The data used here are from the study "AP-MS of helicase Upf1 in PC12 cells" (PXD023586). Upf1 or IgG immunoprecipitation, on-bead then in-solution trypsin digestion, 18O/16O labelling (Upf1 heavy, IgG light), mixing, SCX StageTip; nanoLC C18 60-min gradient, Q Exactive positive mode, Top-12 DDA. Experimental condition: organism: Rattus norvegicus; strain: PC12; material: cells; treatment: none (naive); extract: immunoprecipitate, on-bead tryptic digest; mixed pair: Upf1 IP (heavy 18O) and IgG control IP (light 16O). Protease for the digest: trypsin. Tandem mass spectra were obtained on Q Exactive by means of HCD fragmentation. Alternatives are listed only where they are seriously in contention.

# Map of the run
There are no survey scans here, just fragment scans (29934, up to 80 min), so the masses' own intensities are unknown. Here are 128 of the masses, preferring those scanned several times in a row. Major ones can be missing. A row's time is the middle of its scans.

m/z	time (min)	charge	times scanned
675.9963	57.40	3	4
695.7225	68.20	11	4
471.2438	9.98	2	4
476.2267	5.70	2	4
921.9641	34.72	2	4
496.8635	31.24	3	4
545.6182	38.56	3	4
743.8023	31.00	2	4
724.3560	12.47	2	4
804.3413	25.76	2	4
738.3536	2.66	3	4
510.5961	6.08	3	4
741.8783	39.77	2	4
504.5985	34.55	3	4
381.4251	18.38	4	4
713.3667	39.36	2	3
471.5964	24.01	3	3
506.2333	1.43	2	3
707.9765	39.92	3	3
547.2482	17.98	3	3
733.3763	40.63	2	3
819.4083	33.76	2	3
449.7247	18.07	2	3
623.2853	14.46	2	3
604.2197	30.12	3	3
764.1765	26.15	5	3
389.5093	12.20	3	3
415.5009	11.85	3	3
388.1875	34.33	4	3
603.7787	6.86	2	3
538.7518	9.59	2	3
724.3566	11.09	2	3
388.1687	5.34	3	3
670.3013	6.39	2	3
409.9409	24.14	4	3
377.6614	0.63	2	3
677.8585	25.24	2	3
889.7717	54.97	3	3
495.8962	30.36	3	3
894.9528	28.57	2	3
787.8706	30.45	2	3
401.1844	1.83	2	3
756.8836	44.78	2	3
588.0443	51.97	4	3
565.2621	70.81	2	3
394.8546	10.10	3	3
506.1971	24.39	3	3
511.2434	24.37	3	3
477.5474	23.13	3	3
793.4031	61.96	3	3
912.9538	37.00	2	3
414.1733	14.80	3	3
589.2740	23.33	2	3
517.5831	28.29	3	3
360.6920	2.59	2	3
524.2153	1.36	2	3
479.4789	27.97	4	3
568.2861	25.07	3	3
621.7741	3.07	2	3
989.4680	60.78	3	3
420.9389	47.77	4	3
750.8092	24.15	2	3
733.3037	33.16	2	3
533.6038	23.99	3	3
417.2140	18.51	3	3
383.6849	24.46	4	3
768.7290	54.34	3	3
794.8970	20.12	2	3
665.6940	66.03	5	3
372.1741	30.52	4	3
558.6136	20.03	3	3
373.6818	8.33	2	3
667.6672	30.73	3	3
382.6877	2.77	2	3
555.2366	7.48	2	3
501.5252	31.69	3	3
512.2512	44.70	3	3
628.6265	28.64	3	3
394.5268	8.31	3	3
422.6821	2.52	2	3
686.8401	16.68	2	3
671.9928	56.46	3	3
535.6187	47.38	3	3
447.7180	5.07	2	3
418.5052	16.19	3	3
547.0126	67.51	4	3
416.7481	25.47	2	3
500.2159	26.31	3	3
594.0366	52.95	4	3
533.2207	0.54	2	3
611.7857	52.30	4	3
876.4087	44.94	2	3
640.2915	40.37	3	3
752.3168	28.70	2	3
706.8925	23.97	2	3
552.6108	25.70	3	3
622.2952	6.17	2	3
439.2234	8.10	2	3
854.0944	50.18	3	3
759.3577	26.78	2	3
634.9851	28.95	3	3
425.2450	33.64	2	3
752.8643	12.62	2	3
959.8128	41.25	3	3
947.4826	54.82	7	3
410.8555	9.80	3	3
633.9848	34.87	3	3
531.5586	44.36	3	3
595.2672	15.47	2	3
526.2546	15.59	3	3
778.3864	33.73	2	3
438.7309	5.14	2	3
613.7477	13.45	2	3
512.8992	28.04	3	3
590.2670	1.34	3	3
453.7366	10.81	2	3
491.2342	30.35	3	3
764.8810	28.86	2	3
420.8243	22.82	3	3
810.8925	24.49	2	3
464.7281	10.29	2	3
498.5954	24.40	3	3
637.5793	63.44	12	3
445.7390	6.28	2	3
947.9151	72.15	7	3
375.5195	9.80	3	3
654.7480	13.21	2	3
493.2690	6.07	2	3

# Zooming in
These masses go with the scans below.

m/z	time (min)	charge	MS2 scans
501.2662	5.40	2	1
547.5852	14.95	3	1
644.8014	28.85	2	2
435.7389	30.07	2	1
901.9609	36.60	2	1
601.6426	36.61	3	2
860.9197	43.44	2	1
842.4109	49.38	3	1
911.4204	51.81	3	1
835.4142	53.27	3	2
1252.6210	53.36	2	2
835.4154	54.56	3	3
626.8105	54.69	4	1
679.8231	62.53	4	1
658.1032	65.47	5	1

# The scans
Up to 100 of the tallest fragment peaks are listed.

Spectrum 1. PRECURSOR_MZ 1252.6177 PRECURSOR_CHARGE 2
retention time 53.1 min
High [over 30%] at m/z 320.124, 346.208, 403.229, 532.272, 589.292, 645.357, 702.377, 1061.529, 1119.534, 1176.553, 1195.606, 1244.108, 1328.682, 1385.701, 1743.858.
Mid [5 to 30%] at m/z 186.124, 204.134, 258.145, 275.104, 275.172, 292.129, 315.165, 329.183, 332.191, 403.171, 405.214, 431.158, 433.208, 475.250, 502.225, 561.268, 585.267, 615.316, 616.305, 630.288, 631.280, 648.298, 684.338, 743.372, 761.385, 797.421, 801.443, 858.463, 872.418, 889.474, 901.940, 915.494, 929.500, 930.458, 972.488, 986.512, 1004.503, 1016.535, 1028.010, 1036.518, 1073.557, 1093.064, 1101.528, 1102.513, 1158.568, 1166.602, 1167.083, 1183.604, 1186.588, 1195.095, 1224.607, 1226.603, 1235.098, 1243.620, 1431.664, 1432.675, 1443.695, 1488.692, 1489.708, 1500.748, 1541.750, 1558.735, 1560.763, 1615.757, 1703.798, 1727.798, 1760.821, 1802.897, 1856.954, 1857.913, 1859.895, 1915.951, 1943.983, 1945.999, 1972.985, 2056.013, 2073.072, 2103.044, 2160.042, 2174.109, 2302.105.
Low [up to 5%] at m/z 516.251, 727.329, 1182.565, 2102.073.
Peaks accounted for: y2-NH3 = 258.145, y2 = 275.172, a3 = 292.129, b3 = 320.124, y3-NH3 = 329.183, y3 = 346.208, a4 = 405.214, b4 = 433.208, y4 = 475.250, y5 = 532.272, b5 = 561.268, b6-H2O = 630.288, b6-NH3 = 631.280, y6 = 645.357, b6 = 648.298, y13-H2O++ = 684.338, b7-H2O = 743.372, b7 = 761.385, y16++ = 872.418, b8 = 889.474, b17++ = 930.458, y18++ = 972.488, y9 = 986.512, b9 = 1004.503, y19-NH3++ = 1028.010, y19++ = 1036.518, y10 = 1073.557, y20++ = 1093.064, b10-H2O = 1101.528, b10-NH3 = 1102.513, b10 = 1119.534, y21++ = 1166.602, y11-H2O = 1183.604, y22-NH3++ = 1186.588, y22++ = 1195.095, prec-H2O++ = 1243.620, prec-NH3++ = 1244.108, y13 = 1385.701, b13 = 1431.664, b13 13C = 1432.675, y14 = 1500.748, y15 = 1615.757, y16 = 1743.858, y17 = 1856.954, b17 = 1859.895, y18 = 1943.983, b18 = 1972.985
Top hit: N(deam)GFIQSLKDDPSQSNNLLGEAQK (0.98)

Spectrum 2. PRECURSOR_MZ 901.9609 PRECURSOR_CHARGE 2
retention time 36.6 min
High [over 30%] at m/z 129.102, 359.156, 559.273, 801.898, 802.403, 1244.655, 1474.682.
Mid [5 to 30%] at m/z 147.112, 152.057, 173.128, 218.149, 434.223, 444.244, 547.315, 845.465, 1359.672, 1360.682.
Peaks accounted for: y1-H2O = 129.102, y1 = 147.112, a2 = 173.128, y2 = 218.149, KDD internal = 359.156, y4 = 434.223, b4 = 444.244, y5 = 547.315, b5 = 559.273, y15++ = 801.898, y15++ 13C = 802.403, y8 = 845.465, y12 = 1244.655, y13 = 1359.672, y13 13C = 1360.682, y14 = 1474.682
Top hit: SLKDDPSQSANLLSEAK (0.99)

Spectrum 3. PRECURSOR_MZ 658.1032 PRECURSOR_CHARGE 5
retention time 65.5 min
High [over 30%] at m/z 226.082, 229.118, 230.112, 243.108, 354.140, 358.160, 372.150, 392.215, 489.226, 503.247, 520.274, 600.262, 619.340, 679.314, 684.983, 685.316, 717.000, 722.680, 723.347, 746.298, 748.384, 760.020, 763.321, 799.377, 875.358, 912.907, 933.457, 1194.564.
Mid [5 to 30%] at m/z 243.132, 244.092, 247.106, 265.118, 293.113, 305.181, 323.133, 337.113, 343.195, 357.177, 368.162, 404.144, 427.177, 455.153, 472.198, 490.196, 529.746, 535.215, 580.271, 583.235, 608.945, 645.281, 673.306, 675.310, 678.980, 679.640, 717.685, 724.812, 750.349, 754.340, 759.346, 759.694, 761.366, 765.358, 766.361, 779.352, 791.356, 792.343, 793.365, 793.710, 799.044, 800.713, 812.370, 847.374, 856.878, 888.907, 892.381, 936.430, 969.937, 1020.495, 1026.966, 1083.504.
Peaks accounted for: EN-H2O internal = 226.082, b2 = 229.118, TQ internal = 230.112, NQ internal = 243.108, IE internal = 243.132, EN internal = 244.092, YE-CO internal = 265.118, YE internal = 293.113, y3 = 305.181, TQI internal = 343.195, ENQ-H2O internal = 354.140, IEN internal = 357.177, b3 = 358.160, ENQ internal = 372.150, y4 = 392.215, b4 = 472.198, y5-NH3 = 503.247, y5 = 520.274, ENQY internal = 535.215, b5-NH3 = 583.235, b5 = 600.262, y6 = 619.340, y19+++ = 684.983, y19+++ 13C = 685.316, y20+++ = 722.680, b6-NH3 = 746.298, y7 = 748.384, b6 = 763.321, y21+++ = 765.358, y15++ = 791.356, y22+++ = 799.044, y16-NH3++ = 847.374, b7-NH3 = 875.358, b7 = 892.381, b15-H2O++ = 912.907, y9 = 933.457, y10 = 1020.495, y19++ = 1026.966, y20++ = 1083.504, y12 = 1194.564
Top hit: DIENQYETQITQIEHEVSSSGQEVQSSAK plus a sodium ion in place of a proton (+21.982 Da), site not determined (0.90)

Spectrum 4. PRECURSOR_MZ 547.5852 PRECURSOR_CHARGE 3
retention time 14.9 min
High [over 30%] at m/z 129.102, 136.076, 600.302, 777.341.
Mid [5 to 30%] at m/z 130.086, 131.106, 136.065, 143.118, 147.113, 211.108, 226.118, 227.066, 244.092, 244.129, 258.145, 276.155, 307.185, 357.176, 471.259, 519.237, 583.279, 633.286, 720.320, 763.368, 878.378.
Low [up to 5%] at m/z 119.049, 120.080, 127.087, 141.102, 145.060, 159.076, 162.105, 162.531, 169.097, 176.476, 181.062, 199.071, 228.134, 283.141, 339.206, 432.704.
Peaks accounted for: y1-H2O = 129.102, y1-NH3 = 130.086, Y immonium = 136.076, GS internal = 145.060, y1 = 147.113, TG internal = 159.076, b2-H2O = 226.118, IN internal = 228.134, NE internal = 244.092, b2 = 244.129, y2-H2O = 258.145, y2 = 276.155, b3-H2O = 339.206, INE internal = 357.176, b7++ = 432.704, b4 = 471.259, y4 = 519.237, b5-NH3 = 583.279, b5 = 600.302, y5 = 633.286, y6 = 720.320, b6 = 763.368, y7 = 777.341, y8 = 878.378
Top hit: DKINEYTGSNNEEK (0.99)

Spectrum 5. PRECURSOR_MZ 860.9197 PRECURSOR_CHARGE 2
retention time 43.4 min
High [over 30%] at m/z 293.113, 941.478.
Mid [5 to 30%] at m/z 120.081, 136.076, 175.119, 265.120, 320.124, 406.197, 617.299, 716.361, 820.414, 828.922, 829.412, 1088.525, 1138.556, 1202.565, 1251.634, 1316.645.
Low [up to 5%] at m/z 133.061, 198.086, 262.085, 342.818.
Peaks accounted for: Y immonium = 136.076, y1 = 175.119, NM(ox) internal = 262.085, a2 = 265.120, b2 = 293.113, b3 = 406.197, y5 = 617.299, b6-CH4SO = 716.361, prec-CH4SO++ = 828.922, y8 = 941.478, y10-CH4SO = 1138.556, y10 = 1202.565, y11-CH4SO = 1251.634
Top hit: YEILNM(ox)PNLNEAQR (0.99)

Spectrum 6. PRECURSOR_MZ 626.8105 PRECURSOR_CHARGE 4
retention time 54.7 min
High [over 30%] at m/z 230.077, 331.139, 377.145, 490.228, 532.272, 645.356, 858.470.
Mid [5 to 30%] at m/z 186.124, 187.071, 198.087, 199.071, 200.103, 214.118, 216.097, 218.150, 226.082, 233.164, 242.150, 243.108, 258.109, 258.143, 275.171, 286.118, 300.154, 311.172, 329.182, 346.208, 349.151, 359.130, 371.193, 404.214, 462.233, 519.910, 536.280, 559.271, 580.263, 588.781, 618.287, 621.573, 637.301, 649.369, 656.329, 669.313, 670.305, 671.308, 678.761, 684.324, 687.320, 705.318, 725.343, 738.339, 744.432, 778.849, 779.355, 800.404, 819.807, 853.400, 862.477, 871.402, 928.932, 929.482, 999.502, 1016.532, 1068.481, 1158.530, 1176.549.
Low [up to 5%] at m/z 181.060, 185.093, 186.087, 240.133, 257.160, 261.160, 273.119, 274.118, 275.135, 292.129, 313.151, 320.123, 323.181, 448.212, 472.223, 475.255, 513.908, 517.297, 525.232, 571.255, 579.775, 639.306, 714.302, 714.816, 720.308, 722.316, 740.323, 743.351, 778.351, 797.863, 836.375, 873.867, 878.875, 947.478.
Same neutral mass as scan 1, in a different charge state, but 2 min later. Recurring here: that scan's b3, y2, y3, y4, y5 and y6.
Peaks accounted for: y2-H2O = 257.160, GEA internal = 258.109, y2-NH3 = 258.143, y2 = 275.171, a3 = 292.129, LGE internal = 300.154, PSQ internal = 313.151, b3 = 320.123, y6++ = 323.181, y3-NH3 = 329.182, y3 = 346.208, LGEA internal = 371.193, y4 = 475.255, y5 = 532.272, y6 = 645.356
Top hit: N(deam)GFIQSLKDDPSQSNNLLGEAQK (0.85)

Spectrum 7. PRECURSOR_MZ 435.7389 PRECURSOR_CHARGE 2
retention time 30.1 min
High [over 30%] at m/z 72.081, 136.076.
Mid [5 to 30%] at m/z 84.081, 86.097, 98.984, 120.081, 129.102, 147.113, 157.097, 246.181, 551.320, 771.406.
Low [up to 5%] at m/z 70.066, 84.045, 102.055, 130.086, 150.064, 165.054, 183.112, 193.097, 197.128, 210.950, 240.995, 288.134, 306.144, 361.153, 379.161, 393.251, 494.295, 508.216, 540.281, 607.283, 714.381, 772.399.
Peaks accounted for: V immonium = 72.081, K-NH3 immonium = 84.081, F immonium = 120.081, a2 = 129.102, y1-NH3 = 130.086, Y immonium = 136.076, y1 = 147.113, b2 = 157.097, y2 = 246.181, GTF-H2O internal = 288.134, GTF internal = 306.144, GYGT internal = 379.161, y3 = 393.251, y4 = 494.295, y5 = 551.320, b6-H2O = 607.283, y6 = 714.381, y7 = 771.406
Top hit: VGYGTFVK (0.99)

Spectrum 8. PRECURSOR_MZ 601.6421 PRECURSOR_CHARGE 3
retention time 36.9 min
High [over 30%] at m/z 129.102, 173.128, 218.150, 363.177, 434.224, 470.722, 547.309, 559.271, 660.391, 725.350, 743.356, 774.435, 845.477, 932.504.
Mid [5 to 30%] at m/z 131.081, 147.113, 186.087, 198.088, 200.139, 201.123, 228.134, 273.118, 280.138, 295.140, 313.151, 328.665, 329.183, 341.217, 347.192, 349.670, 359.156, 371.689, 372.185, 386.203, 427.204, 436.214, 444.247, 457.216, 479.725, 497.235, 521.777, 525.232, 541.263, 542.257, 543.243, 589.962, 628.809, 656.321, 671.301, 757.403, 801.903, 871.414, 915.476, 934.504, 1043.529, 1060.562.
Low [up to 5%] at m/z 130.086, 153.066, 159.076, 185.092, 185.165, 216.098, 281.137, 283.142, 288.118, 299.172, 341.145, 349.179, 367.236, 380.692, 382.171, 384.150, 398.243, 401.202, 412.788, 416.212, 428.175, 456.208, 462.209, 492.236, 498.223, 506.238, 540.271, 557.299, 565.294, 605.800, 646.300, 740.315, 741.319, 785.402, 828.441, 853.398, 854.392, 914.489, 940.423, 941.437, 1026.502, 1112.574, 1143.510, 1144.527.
The same neutral mass as scan 2, at another charge and at about the same time. The peaks in common include scan 2's b4, b5, y1, y2, y4, y5, y8 and y15++.
Peaks accounted for: y1-H2O = 129.102, y1-NH3 = 130.086, SA-CO internal = 131.081, y1 = 147.113, SA internal = 159.076, a2 = 173.128, PS internal = 185.092, AN internal = 186.087, SQ-H2O internal = 198.088, y2-H2O = 200.139, b2 = 201.123, SQ internal = 216.098, y2 = 218.150, NL internal = 228.134, SAN internal = 273.118, b5++ = 280.138, SEA internal = 288.118, PSQ-H2O internal = 295.140, ANL internal = 299.172, PSQ internal = 313.151, b6++ = 328.665, y3-H2O = 329.183, NLL internal = 341.217, y3 = 347.192, KDD internal = 359.156, b7-H2O++ = 363.177, b7++ = 372.185, SANL internal = 386.203, LSEA internal = 401.202, y4-H2O = 416.212, b8-H2O++ = 427.204, DPSQ internal = 428.175, y4 = 434.224, b8++ = 436.214, b4 = 444.247, KDDP internal = 456.208, b9-H2O++ = 470.722, b9++ = 479.725, y14+++ = 492.236, b10-H2O++ = 506.238, y10-H2O++ = 521.777, b5-H2O = 541.263, y5 = 547.309, b5 = 559.271, y11-H2O++ = 565.294, b12++ = 628.809, b6 = 656.321, y6 = 660.391, b7-H2O = 725.350, b7 = 743.356, y7-NH3 = 757.403, y7 = 774.435, y15++ = 801.903, y8-NH3 = 828.441, y8 = 845.477, b8-H2O = 853.398, b8-NH3 = 854.392, b8 = 871.414, y9-H2O = 914.489, y9-NH3 = 915.476, y9 = 932.504, y10-NH3 = 1043.529, y10 = 1060.562
Top hit: SLKDDPSQSANLLSEAK (0.99)

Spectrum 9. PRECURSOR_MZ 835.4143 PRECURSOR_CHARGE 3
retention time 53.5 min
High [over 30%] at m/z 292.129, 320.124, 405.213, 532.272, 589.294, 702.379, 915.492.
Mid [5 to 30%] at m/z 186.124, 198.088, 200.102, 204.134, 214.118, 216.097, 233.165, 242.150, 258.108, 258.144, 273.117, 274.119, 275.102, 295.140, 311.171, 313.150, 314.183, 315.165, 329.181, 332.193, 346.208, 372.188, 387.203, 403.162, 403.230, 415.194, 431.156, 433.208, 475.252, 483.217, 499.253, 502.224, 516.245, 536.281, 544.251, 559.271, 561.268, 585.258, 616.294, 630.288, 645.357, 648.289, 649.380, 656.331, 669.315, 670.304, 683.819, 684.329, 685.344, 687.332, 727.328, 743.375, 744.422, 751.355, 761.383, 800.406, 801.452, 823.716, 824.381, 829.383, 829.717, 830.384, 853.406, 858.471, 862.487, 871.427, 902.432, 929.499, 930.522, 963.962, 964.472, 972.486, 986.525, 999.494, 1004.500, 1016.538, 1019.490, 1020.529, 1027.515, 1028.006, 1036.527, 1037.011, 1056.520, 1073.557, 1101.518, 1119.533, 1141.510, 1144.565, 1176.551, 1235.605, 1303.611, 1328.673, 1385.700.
Same neutral mass as scan 1, in a different charge state and at about the same time. Shared peaks include that scan's y3, y4, y5, y6, y9, y10, y13 and y18++.
Peaks accounted for: GEA internal = 258.108, y2-NH3 = 258.144, a3 = 292.129, PSQ-H2O internal = 295.140, PSQ internal = 313.150, b3 = 320.124, y3-NH3 = 329.181, y3 = 346.208, a4 = 405.213, b4-H2O = 415.194, b4 = 433.208, y4 = 475.252, y5 = 532.272, b5 = 561.268, b6-H2O = 630.288, y6 = 645.357, b7-H2O = 743.375, b7 = 761.383, y18++ = 972.486, y9 = 986.525, b9 = 1004.500, y19-H2O++ = 1027.515, y19-NH3++ = 1028.006, y10 = 1073.557, b10-H2O = 1101.518, b10 = 1119.533, b12 = 1303.611, y13 = 1385.700
Top hit: N(deam)GFIQSLKDDPSQSNNLLGEAQK (0.98)

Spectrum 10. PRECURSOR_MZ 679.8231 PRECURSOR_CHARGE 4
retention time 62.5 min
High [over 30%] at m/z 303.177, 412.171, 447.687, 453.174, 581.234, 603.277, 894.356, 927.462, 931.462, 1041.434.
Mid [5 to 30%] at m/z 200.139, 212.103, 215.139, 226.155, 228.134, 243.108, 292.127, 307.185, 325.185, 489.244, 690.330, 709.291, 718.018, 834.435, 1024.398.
Peaks accounted for: QV-CO internal = 200.139, PN internal = 212.103, QV internal = 228.134, QN internal = 243.108, YQ internal = 292.127, y2 = 303.177, PNL internal = 325.185, b7++ = 412.171, b8++ = 447.687, b4 = 453.174, y4 = 489.244, b5 = 581.234, y5 = 603.277, b6 = 709.291, b8 = 894.356, y8 = 927.462, b9-NH3 = 1024.398, b9 = 1041.434
Top hit: HDEAQQNAFYQVLNMPNLNADQR (0.90)

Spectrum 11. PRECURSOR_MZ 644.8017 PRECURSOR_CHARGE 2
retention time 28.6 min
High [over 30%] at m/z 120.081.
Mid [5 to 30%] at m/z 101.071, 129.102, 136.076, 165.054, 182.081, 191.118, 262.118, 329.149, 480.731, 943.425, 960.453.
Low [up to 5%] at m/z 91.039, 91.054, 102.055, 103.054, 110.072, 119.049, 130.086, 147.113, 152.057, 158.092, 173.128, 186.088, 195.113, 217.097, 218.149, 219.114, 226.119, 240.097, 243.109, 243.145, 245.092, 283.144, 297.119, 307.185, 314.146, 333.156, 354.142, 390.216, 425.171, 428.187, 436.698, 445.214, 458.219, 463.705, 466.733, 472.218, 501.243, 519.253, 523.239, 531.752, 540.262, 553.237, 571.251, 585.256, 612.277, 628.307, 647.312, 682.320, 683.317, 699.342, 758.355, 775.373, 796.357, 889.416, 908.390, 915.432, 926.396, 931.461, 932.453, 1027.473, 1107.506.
Peaks accounted for: Q immonium = 101.071, E immonium = 102.055, F immonium = 120.081, Y immonium = 136.076, NA-CO internal = 158.092, y1 = 182.081, NA internal = 186.088, AF-CO internal = 191.118, AF internal = 219.114, QN internal = 243.109, NK internal = 243.145, b2-NH3 = 245.092, b2 = 262.118, QNA internal = 314.146, y2 = 329.149, NAF internal = 333.156, b3 = 390.216, b7-NH3++ = 436.698, b7++ = 445.214, b8-NH3++ = 472.218, b8++ = 480.731, b4-H2O = 501.243, b4 = 519.253, b5 = 647.312, b6-NH3 = 758.355, b6 = 775.373, b7 = 889.416, a8 = 932.453, b8-NH3 = 943.425, b8 = 960.453, y8 = 1027.473, b9 = 1107.506
Top hit: FNKEQQNAFY (0.99)

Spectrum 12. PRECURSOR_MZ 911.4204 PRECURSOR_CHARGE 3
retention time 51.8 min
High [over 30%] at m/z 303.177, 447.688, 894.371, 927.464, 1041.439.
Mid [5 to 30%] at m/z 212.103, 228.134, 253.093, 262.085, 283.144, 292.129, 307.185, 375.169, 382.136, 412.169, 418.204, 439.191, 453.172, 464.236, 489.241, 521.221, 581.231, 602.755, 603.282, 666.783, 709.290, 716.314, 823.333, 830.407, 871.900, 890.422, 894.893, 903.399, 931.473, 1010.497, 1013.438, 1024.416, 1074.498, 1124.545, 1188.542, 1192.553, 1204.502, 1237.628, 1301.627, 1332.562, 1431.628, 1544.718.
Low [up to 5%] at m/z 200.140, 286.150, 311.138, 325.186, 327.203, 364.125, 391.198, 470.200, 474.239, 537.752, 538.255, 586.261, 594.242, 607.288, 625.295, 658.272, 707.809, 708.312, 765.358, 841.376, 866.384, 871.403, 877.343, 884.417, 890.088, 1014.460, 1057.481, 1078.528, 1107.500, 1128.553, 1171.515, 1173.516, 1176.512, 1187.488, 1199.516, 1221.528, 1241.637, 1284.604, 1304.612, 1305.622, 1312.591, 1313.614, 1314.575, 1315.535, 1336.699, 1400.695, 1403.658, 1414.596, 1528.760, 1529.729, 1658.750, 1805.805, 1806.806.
Compared with scan 10, this peptide measures about 15.98 Da heavier. Shared peaks include that scan's b7++, b8, b8++, b9, y2, y4, y5 and y8.
Peaks accounted for: QV-CO internal = 200.140, PN internal = 212.103, QV internal = 228.134, b2 = 253.093, NM(ox) internal = 262.085, FY-CO internal = 283.144, y2-NH3 = 286.150, YQ internal = 292.129, y2 = 303.177, FY internal = 311.138, PNL internal = 325.186, VLN internal = 327.203, b3-H2O = 364.125, LNM(ox) internal = 375.169, b3 = 382.136, YQV internal = 391.198, b7++ = 412.169, y3 = 418.204, b8++ = 447.688, b4 = 453.172, y8++ = 464.236, VLNM(ox) internal = 474.239, y4 = 489.241, b9++ = 521.221, y9++ = 537.752, y9++ 13C = 538.255, b5 = 581.231, y5-NH3 = 586.261, b10-NH3++ = 594.242, b10++ = 602.755, y5 = 603.282, PNLNAD internal = 625.295, b11-NH3++ = 658.272, b11++ = 666.783, b12-NH3++ = 707.809, b12-NH3++ 13C = 708.312, b6 = 709.290, b12++ = 716.314, b7 = 823.333, y7 = 830.407, b8-NH3 = 877.343, prec-CH4SO+++ = 890.088, prec-CH4SO+++ 13C = 890.422, b8 = 894.371, b15-NH3++ = 894.893, b15++ = 903.399, y8 = 927.464, y9-CH4SO = 1010.497, a9 = 1013.438, b9-NH3 = 1024.416, b9 = 1041.439, y9-NH3 = 1057.481, y9 = 1074.498, y10-CH4SO = 1124.545, y10-NH3 = 1171.515, a10 = 1176.512, y10 = 1188.542, b10 = 1204.502, y11-CH4SO = 1237.628, y11-NH3 = 1284.604, y11 = 1301.627, b11-NH3 = 1315.535, b11 = 1332.562, y12-CH4SO = 1336.699, y12 = 1400.695, b12-NH3 = 1414.596, b12 = 1431.628, y13 = 1528.760, b13 = 1544.718, b14 = 1658.750, b15 = 1805.805, b15 13C = 1806.806
Top hit: HDEAQQNAFYQVLNM(ox)PNLNADQR (0.99)

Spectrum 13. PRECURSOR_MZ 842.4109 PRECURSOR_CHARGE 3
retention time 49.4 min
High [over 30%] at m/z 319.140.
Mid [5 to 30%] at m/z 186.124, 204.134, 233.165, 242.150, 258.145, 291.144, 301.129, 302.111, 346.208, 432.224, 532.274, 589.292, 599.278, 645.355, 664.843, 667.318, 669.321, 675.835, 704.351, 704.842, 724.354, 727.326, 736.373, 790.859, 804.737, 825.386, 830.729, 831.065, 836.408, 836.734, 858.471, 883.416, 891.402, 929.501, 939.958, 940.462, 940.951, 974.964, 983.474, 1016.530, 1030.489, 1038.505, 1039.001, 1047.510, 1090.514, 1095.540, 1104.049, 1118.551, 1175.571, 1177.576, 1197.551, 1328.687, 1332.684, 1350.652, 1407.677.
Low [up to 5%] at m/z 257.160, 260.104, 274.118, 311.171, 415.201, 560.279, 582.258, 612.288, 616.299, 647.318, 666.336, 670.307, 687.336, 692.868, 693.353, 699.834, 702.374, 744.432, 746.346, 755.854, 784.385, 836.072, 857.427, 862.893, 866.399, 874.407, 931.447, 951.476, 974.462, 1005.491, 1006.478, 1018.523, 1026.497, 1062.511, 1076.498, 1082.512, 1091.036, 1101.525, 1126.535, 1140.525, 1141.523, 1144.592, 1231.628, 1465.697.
Peaks accounted for: IQ internal = 242.150, y2-H2O = 257.160, y2-NH3 = 258.145, a3 = 291.144, b3-H2O = 301.129, b3-NH3 = 302.111, b3 = 319.140, y3 = 346.208, b4-NH3 = 415.201, b4 = 432.224, y5 = 532.274, b5 = 560.279, y6 = 645.355, b6 = 647.318, y13++ = 693.353, prec-H2O+++ = 836.408, prec-NH3+++ = 836.734, y16-H2O++ = 874.407, y16++ = 883.416, y17-NH3++ = 931.447, y17++ = 939.958, y17++ 13C = 940.462, b17++ = 940.951, y18-H2O++ = 974.462, y18-NH3++ = 974.964, y18++ = 983.474, y19-H2O++ = 1038.505, y19-NH3++ = 1039.001, y19++ = 1047.510, b20++ = 1090.514, y20-NH3++ = 1095.540, y20++ = 1104.049, b10 = 1140.525, b10 13C = 1141.523, y21++ = 1177.576
Top hit: NGFIQSLKDDPSQSNNLLGEAQK with a sodium ion in place of a proton (+21.982 Da) (unlocalised) (0.40)

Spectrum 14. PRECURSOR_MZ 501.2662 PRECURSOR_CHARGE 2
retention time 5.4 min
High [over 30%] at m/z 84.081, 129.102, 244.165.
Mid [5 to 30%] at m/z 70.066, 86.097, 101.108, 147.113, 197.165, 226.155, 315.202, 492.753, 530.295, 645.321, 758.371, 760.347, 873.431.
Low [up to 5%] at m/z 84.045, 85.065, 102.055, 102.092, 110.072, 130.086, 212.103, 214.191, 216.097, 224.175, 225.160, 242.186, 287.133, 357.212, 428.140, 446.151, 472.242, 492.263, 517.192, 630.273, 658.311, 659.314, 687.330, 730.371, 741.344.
Peaks accounted for: P immonium = 70.066, Q-NH3 immonium = 84.045, K-NH3 immonium = 84.081, L/I immonium = 86.097, a1 = 101.108, y1-H2O = 129.102, y1-NH3 = 130.086, y1 = 147.113, a2 = 214.191, SQ internal = 216.097, b2-H2O = 224.175, b2-NH3 = 225.160, y2-H2O = 226.155, b2 = 242.186, y2 = 244.165, SQA internal = 287.133, y3 = 315.202, b3 = 357.212, N(deam)DSQ internal = 446.151, b4 = 472.242, prec-H2O++ = 492.263, prec-NH3++ = 492.753, y5 = 530.295, y6 = 645.321, b6 = 687.330, a7 = 730.371, b7-NH3 = 741.344, b7 = 758.371, y7 = 760.347, y8 = 873.431
Top hit: KLN(deam)DSQAPK (0.99)

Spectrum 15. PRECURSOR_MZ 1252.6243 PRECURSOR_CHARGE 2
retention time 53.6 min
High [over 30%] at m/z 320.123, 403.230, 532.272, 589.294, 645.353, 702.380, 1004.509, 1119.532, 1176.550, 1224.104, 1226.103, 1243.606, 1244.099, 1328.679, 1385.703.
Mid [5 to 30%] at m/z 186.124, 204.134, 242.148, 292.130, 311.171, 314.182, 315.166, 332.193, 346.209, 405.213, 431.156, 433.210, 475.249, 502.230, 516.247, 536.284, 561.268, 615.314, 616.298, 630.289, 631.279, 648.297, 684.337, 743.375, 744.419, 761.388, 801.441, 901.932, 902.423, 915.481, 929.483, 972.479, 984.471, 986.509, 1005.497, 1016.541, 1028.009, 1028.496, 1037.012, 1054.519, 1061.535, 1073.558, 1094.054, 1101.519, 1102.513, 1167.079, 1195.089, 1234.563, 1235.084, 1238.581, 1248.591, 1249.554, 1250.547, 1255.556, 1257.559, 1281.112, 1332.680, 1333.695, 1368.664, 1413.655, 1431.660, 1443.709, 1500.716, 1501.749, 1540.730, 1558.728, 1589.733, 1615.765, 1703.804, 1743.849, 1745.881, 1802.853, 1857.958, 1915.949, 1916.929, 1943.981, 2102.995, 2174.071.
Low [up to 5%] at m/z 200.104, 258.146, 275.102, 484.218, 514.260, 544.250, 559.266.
The same neutral mass as scan 9, at another charge and at about the same time. The peaks in common include scan 9's y3, y4, y5, y6, y9, y10, y13 and y18++.
Peaks accounted for: AQ internal = 200.104, IQ internal = 242.148, y2-NH3 = 258.146, a3 = 292.130, b3 = 320.123, y3 = 346.209, a4 = 405.213, b4 = 433.210, y4 = 475.249, y5-H2O = 514.260, y5 = 532.272, b5-NH3 = 544.250, b5 = 561.268, b6-H2O = 630.289, b6-NH3 = 631.279, y6 = 645.353, b6 = 648.297, y13-H2O++ = 684.337, b7-H2O = 743.375, b7 = 761.388, y18++ = 972.479, y9 = 986.509, b9 = 1004.509, y19-NH3++ = 1028.009, y10 = 1073.558, b10-H2O = 1101.519, b10-NH3 = 1102.513, b10 = 1119.532, y22++ = 1195.089, prec-H2O++ = 1243.606, prec-NH3++ = 1244.099, y13-NH3 = 1368.664, y13 = 1385.703, b13-H2O = 1413.655, b13 = 1431.660, y14 = 1500.716, y15 = 1615.765, y16 = 1743.849, y18 = 1943.981
Top hit: N(deam)GFIQSLKDDPSQSNNLLGEAQK (0.90)

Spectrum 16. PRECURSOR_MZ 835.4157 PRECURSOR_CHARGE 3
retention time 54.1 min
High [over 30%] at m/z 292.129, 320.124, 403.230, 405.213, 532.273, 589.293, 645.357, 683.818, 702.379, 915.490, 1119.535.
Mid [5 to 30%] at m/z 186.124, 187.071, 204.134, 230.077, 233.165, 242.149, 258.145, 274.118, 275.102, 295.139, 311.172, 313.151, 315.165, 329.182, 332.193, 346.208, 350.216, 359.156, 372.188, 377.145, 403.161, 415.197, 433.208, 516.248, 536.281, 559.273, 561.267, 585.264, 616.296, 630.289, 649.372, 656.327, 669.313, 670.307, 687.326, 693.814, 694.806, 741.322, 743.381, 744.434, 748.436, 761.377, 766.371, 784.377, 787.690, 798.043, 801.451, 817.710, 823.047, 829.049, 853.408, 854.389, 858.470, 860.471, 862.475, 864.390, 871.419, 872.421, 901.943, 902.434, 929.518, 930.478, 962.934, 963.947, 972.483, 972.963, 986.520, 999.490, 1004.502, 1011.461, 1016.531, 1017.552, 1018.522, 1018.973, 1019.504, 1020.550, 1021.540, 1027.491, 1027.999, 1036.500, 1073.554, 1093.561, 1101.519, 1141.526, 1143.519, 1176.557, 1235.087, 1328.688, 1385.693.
Same precursor as scan 9. The peaks in common include scan 9's b10, y3, y5, y6, y9, y10, y13 and y18++.
Peaks accounted for: y2-NH3 = 258.145, a3 = 292.129, PSQ-H2O internal = 295.139, PSQ internal = 313.151, b3 = 320.124, y3-NH3 = 329.182, y3 = 346.208, KDD internal = 359.156, a4 = 405.213, b4-H2O = 415.197, b4 = 433.208, y5 = 532.273, b5 = 561.267, b6-H2O = 630.289, y6 = 645.357, b7-H2O = 743.381, b7 = 761.377, y16++ = 872.421, y18++ = 972.483, y9 = 986.520, b9 = 1004.502, y19-H2O++ = 1027.491, y19-NH3++ = 1027.999, y19++ = 1036.500, y10 = 1073.554, b10-H2O = 1101.519, b10 = 1119.535, y13 = 1385.693
Top hit: N(deam)GFIQSLKDDPSQSNNLLGEAQK (0.98)

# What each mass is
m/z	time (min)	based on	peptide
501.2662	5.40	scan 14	KLN(deam)DSQAPK
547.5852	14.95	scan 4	DKINEYTGSNNEEK
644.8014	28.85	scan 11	FNKEQQNAFY
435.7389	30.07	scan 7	VGYGTFVK
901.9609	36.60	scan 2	SLKDDPSQSANLLSEAK
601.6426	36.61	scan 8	SLKDDPSQSANLLSEAK
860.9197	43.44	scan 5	YEILNM(ox)PNLNEAQR
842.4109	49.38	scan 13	NGFIQSLKDDPSQSNNLLGEAQK and a sodium ion in place of a proton (+21.982 Da), position not fixed by the fragments (only a guess)
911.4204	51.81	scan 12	HDEAQQNAFYQVLNM(ox)PNLNADQR
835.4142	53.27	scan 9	N(deam)GFIQSLKDDPSQSNNLLGEAQK
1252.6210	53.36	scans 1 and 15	N(deam)GFIQSLKDDPSQSNNLLGEAQK
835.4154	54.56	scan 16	N(deam)GFIQSLKDDPSQSNNLLGEAQK
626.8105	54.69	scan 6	N(deam)GFIQSLKDDPSQSNNLLGEAQK
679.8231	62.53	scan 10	HDEAQQNAFYQVLNMPNLNADQR
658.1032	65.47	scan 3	DIENQYETQITQIEHEVSSSGQEVQSSAK plus a sodium ion in place of a proton (+21.982 Da), site not determined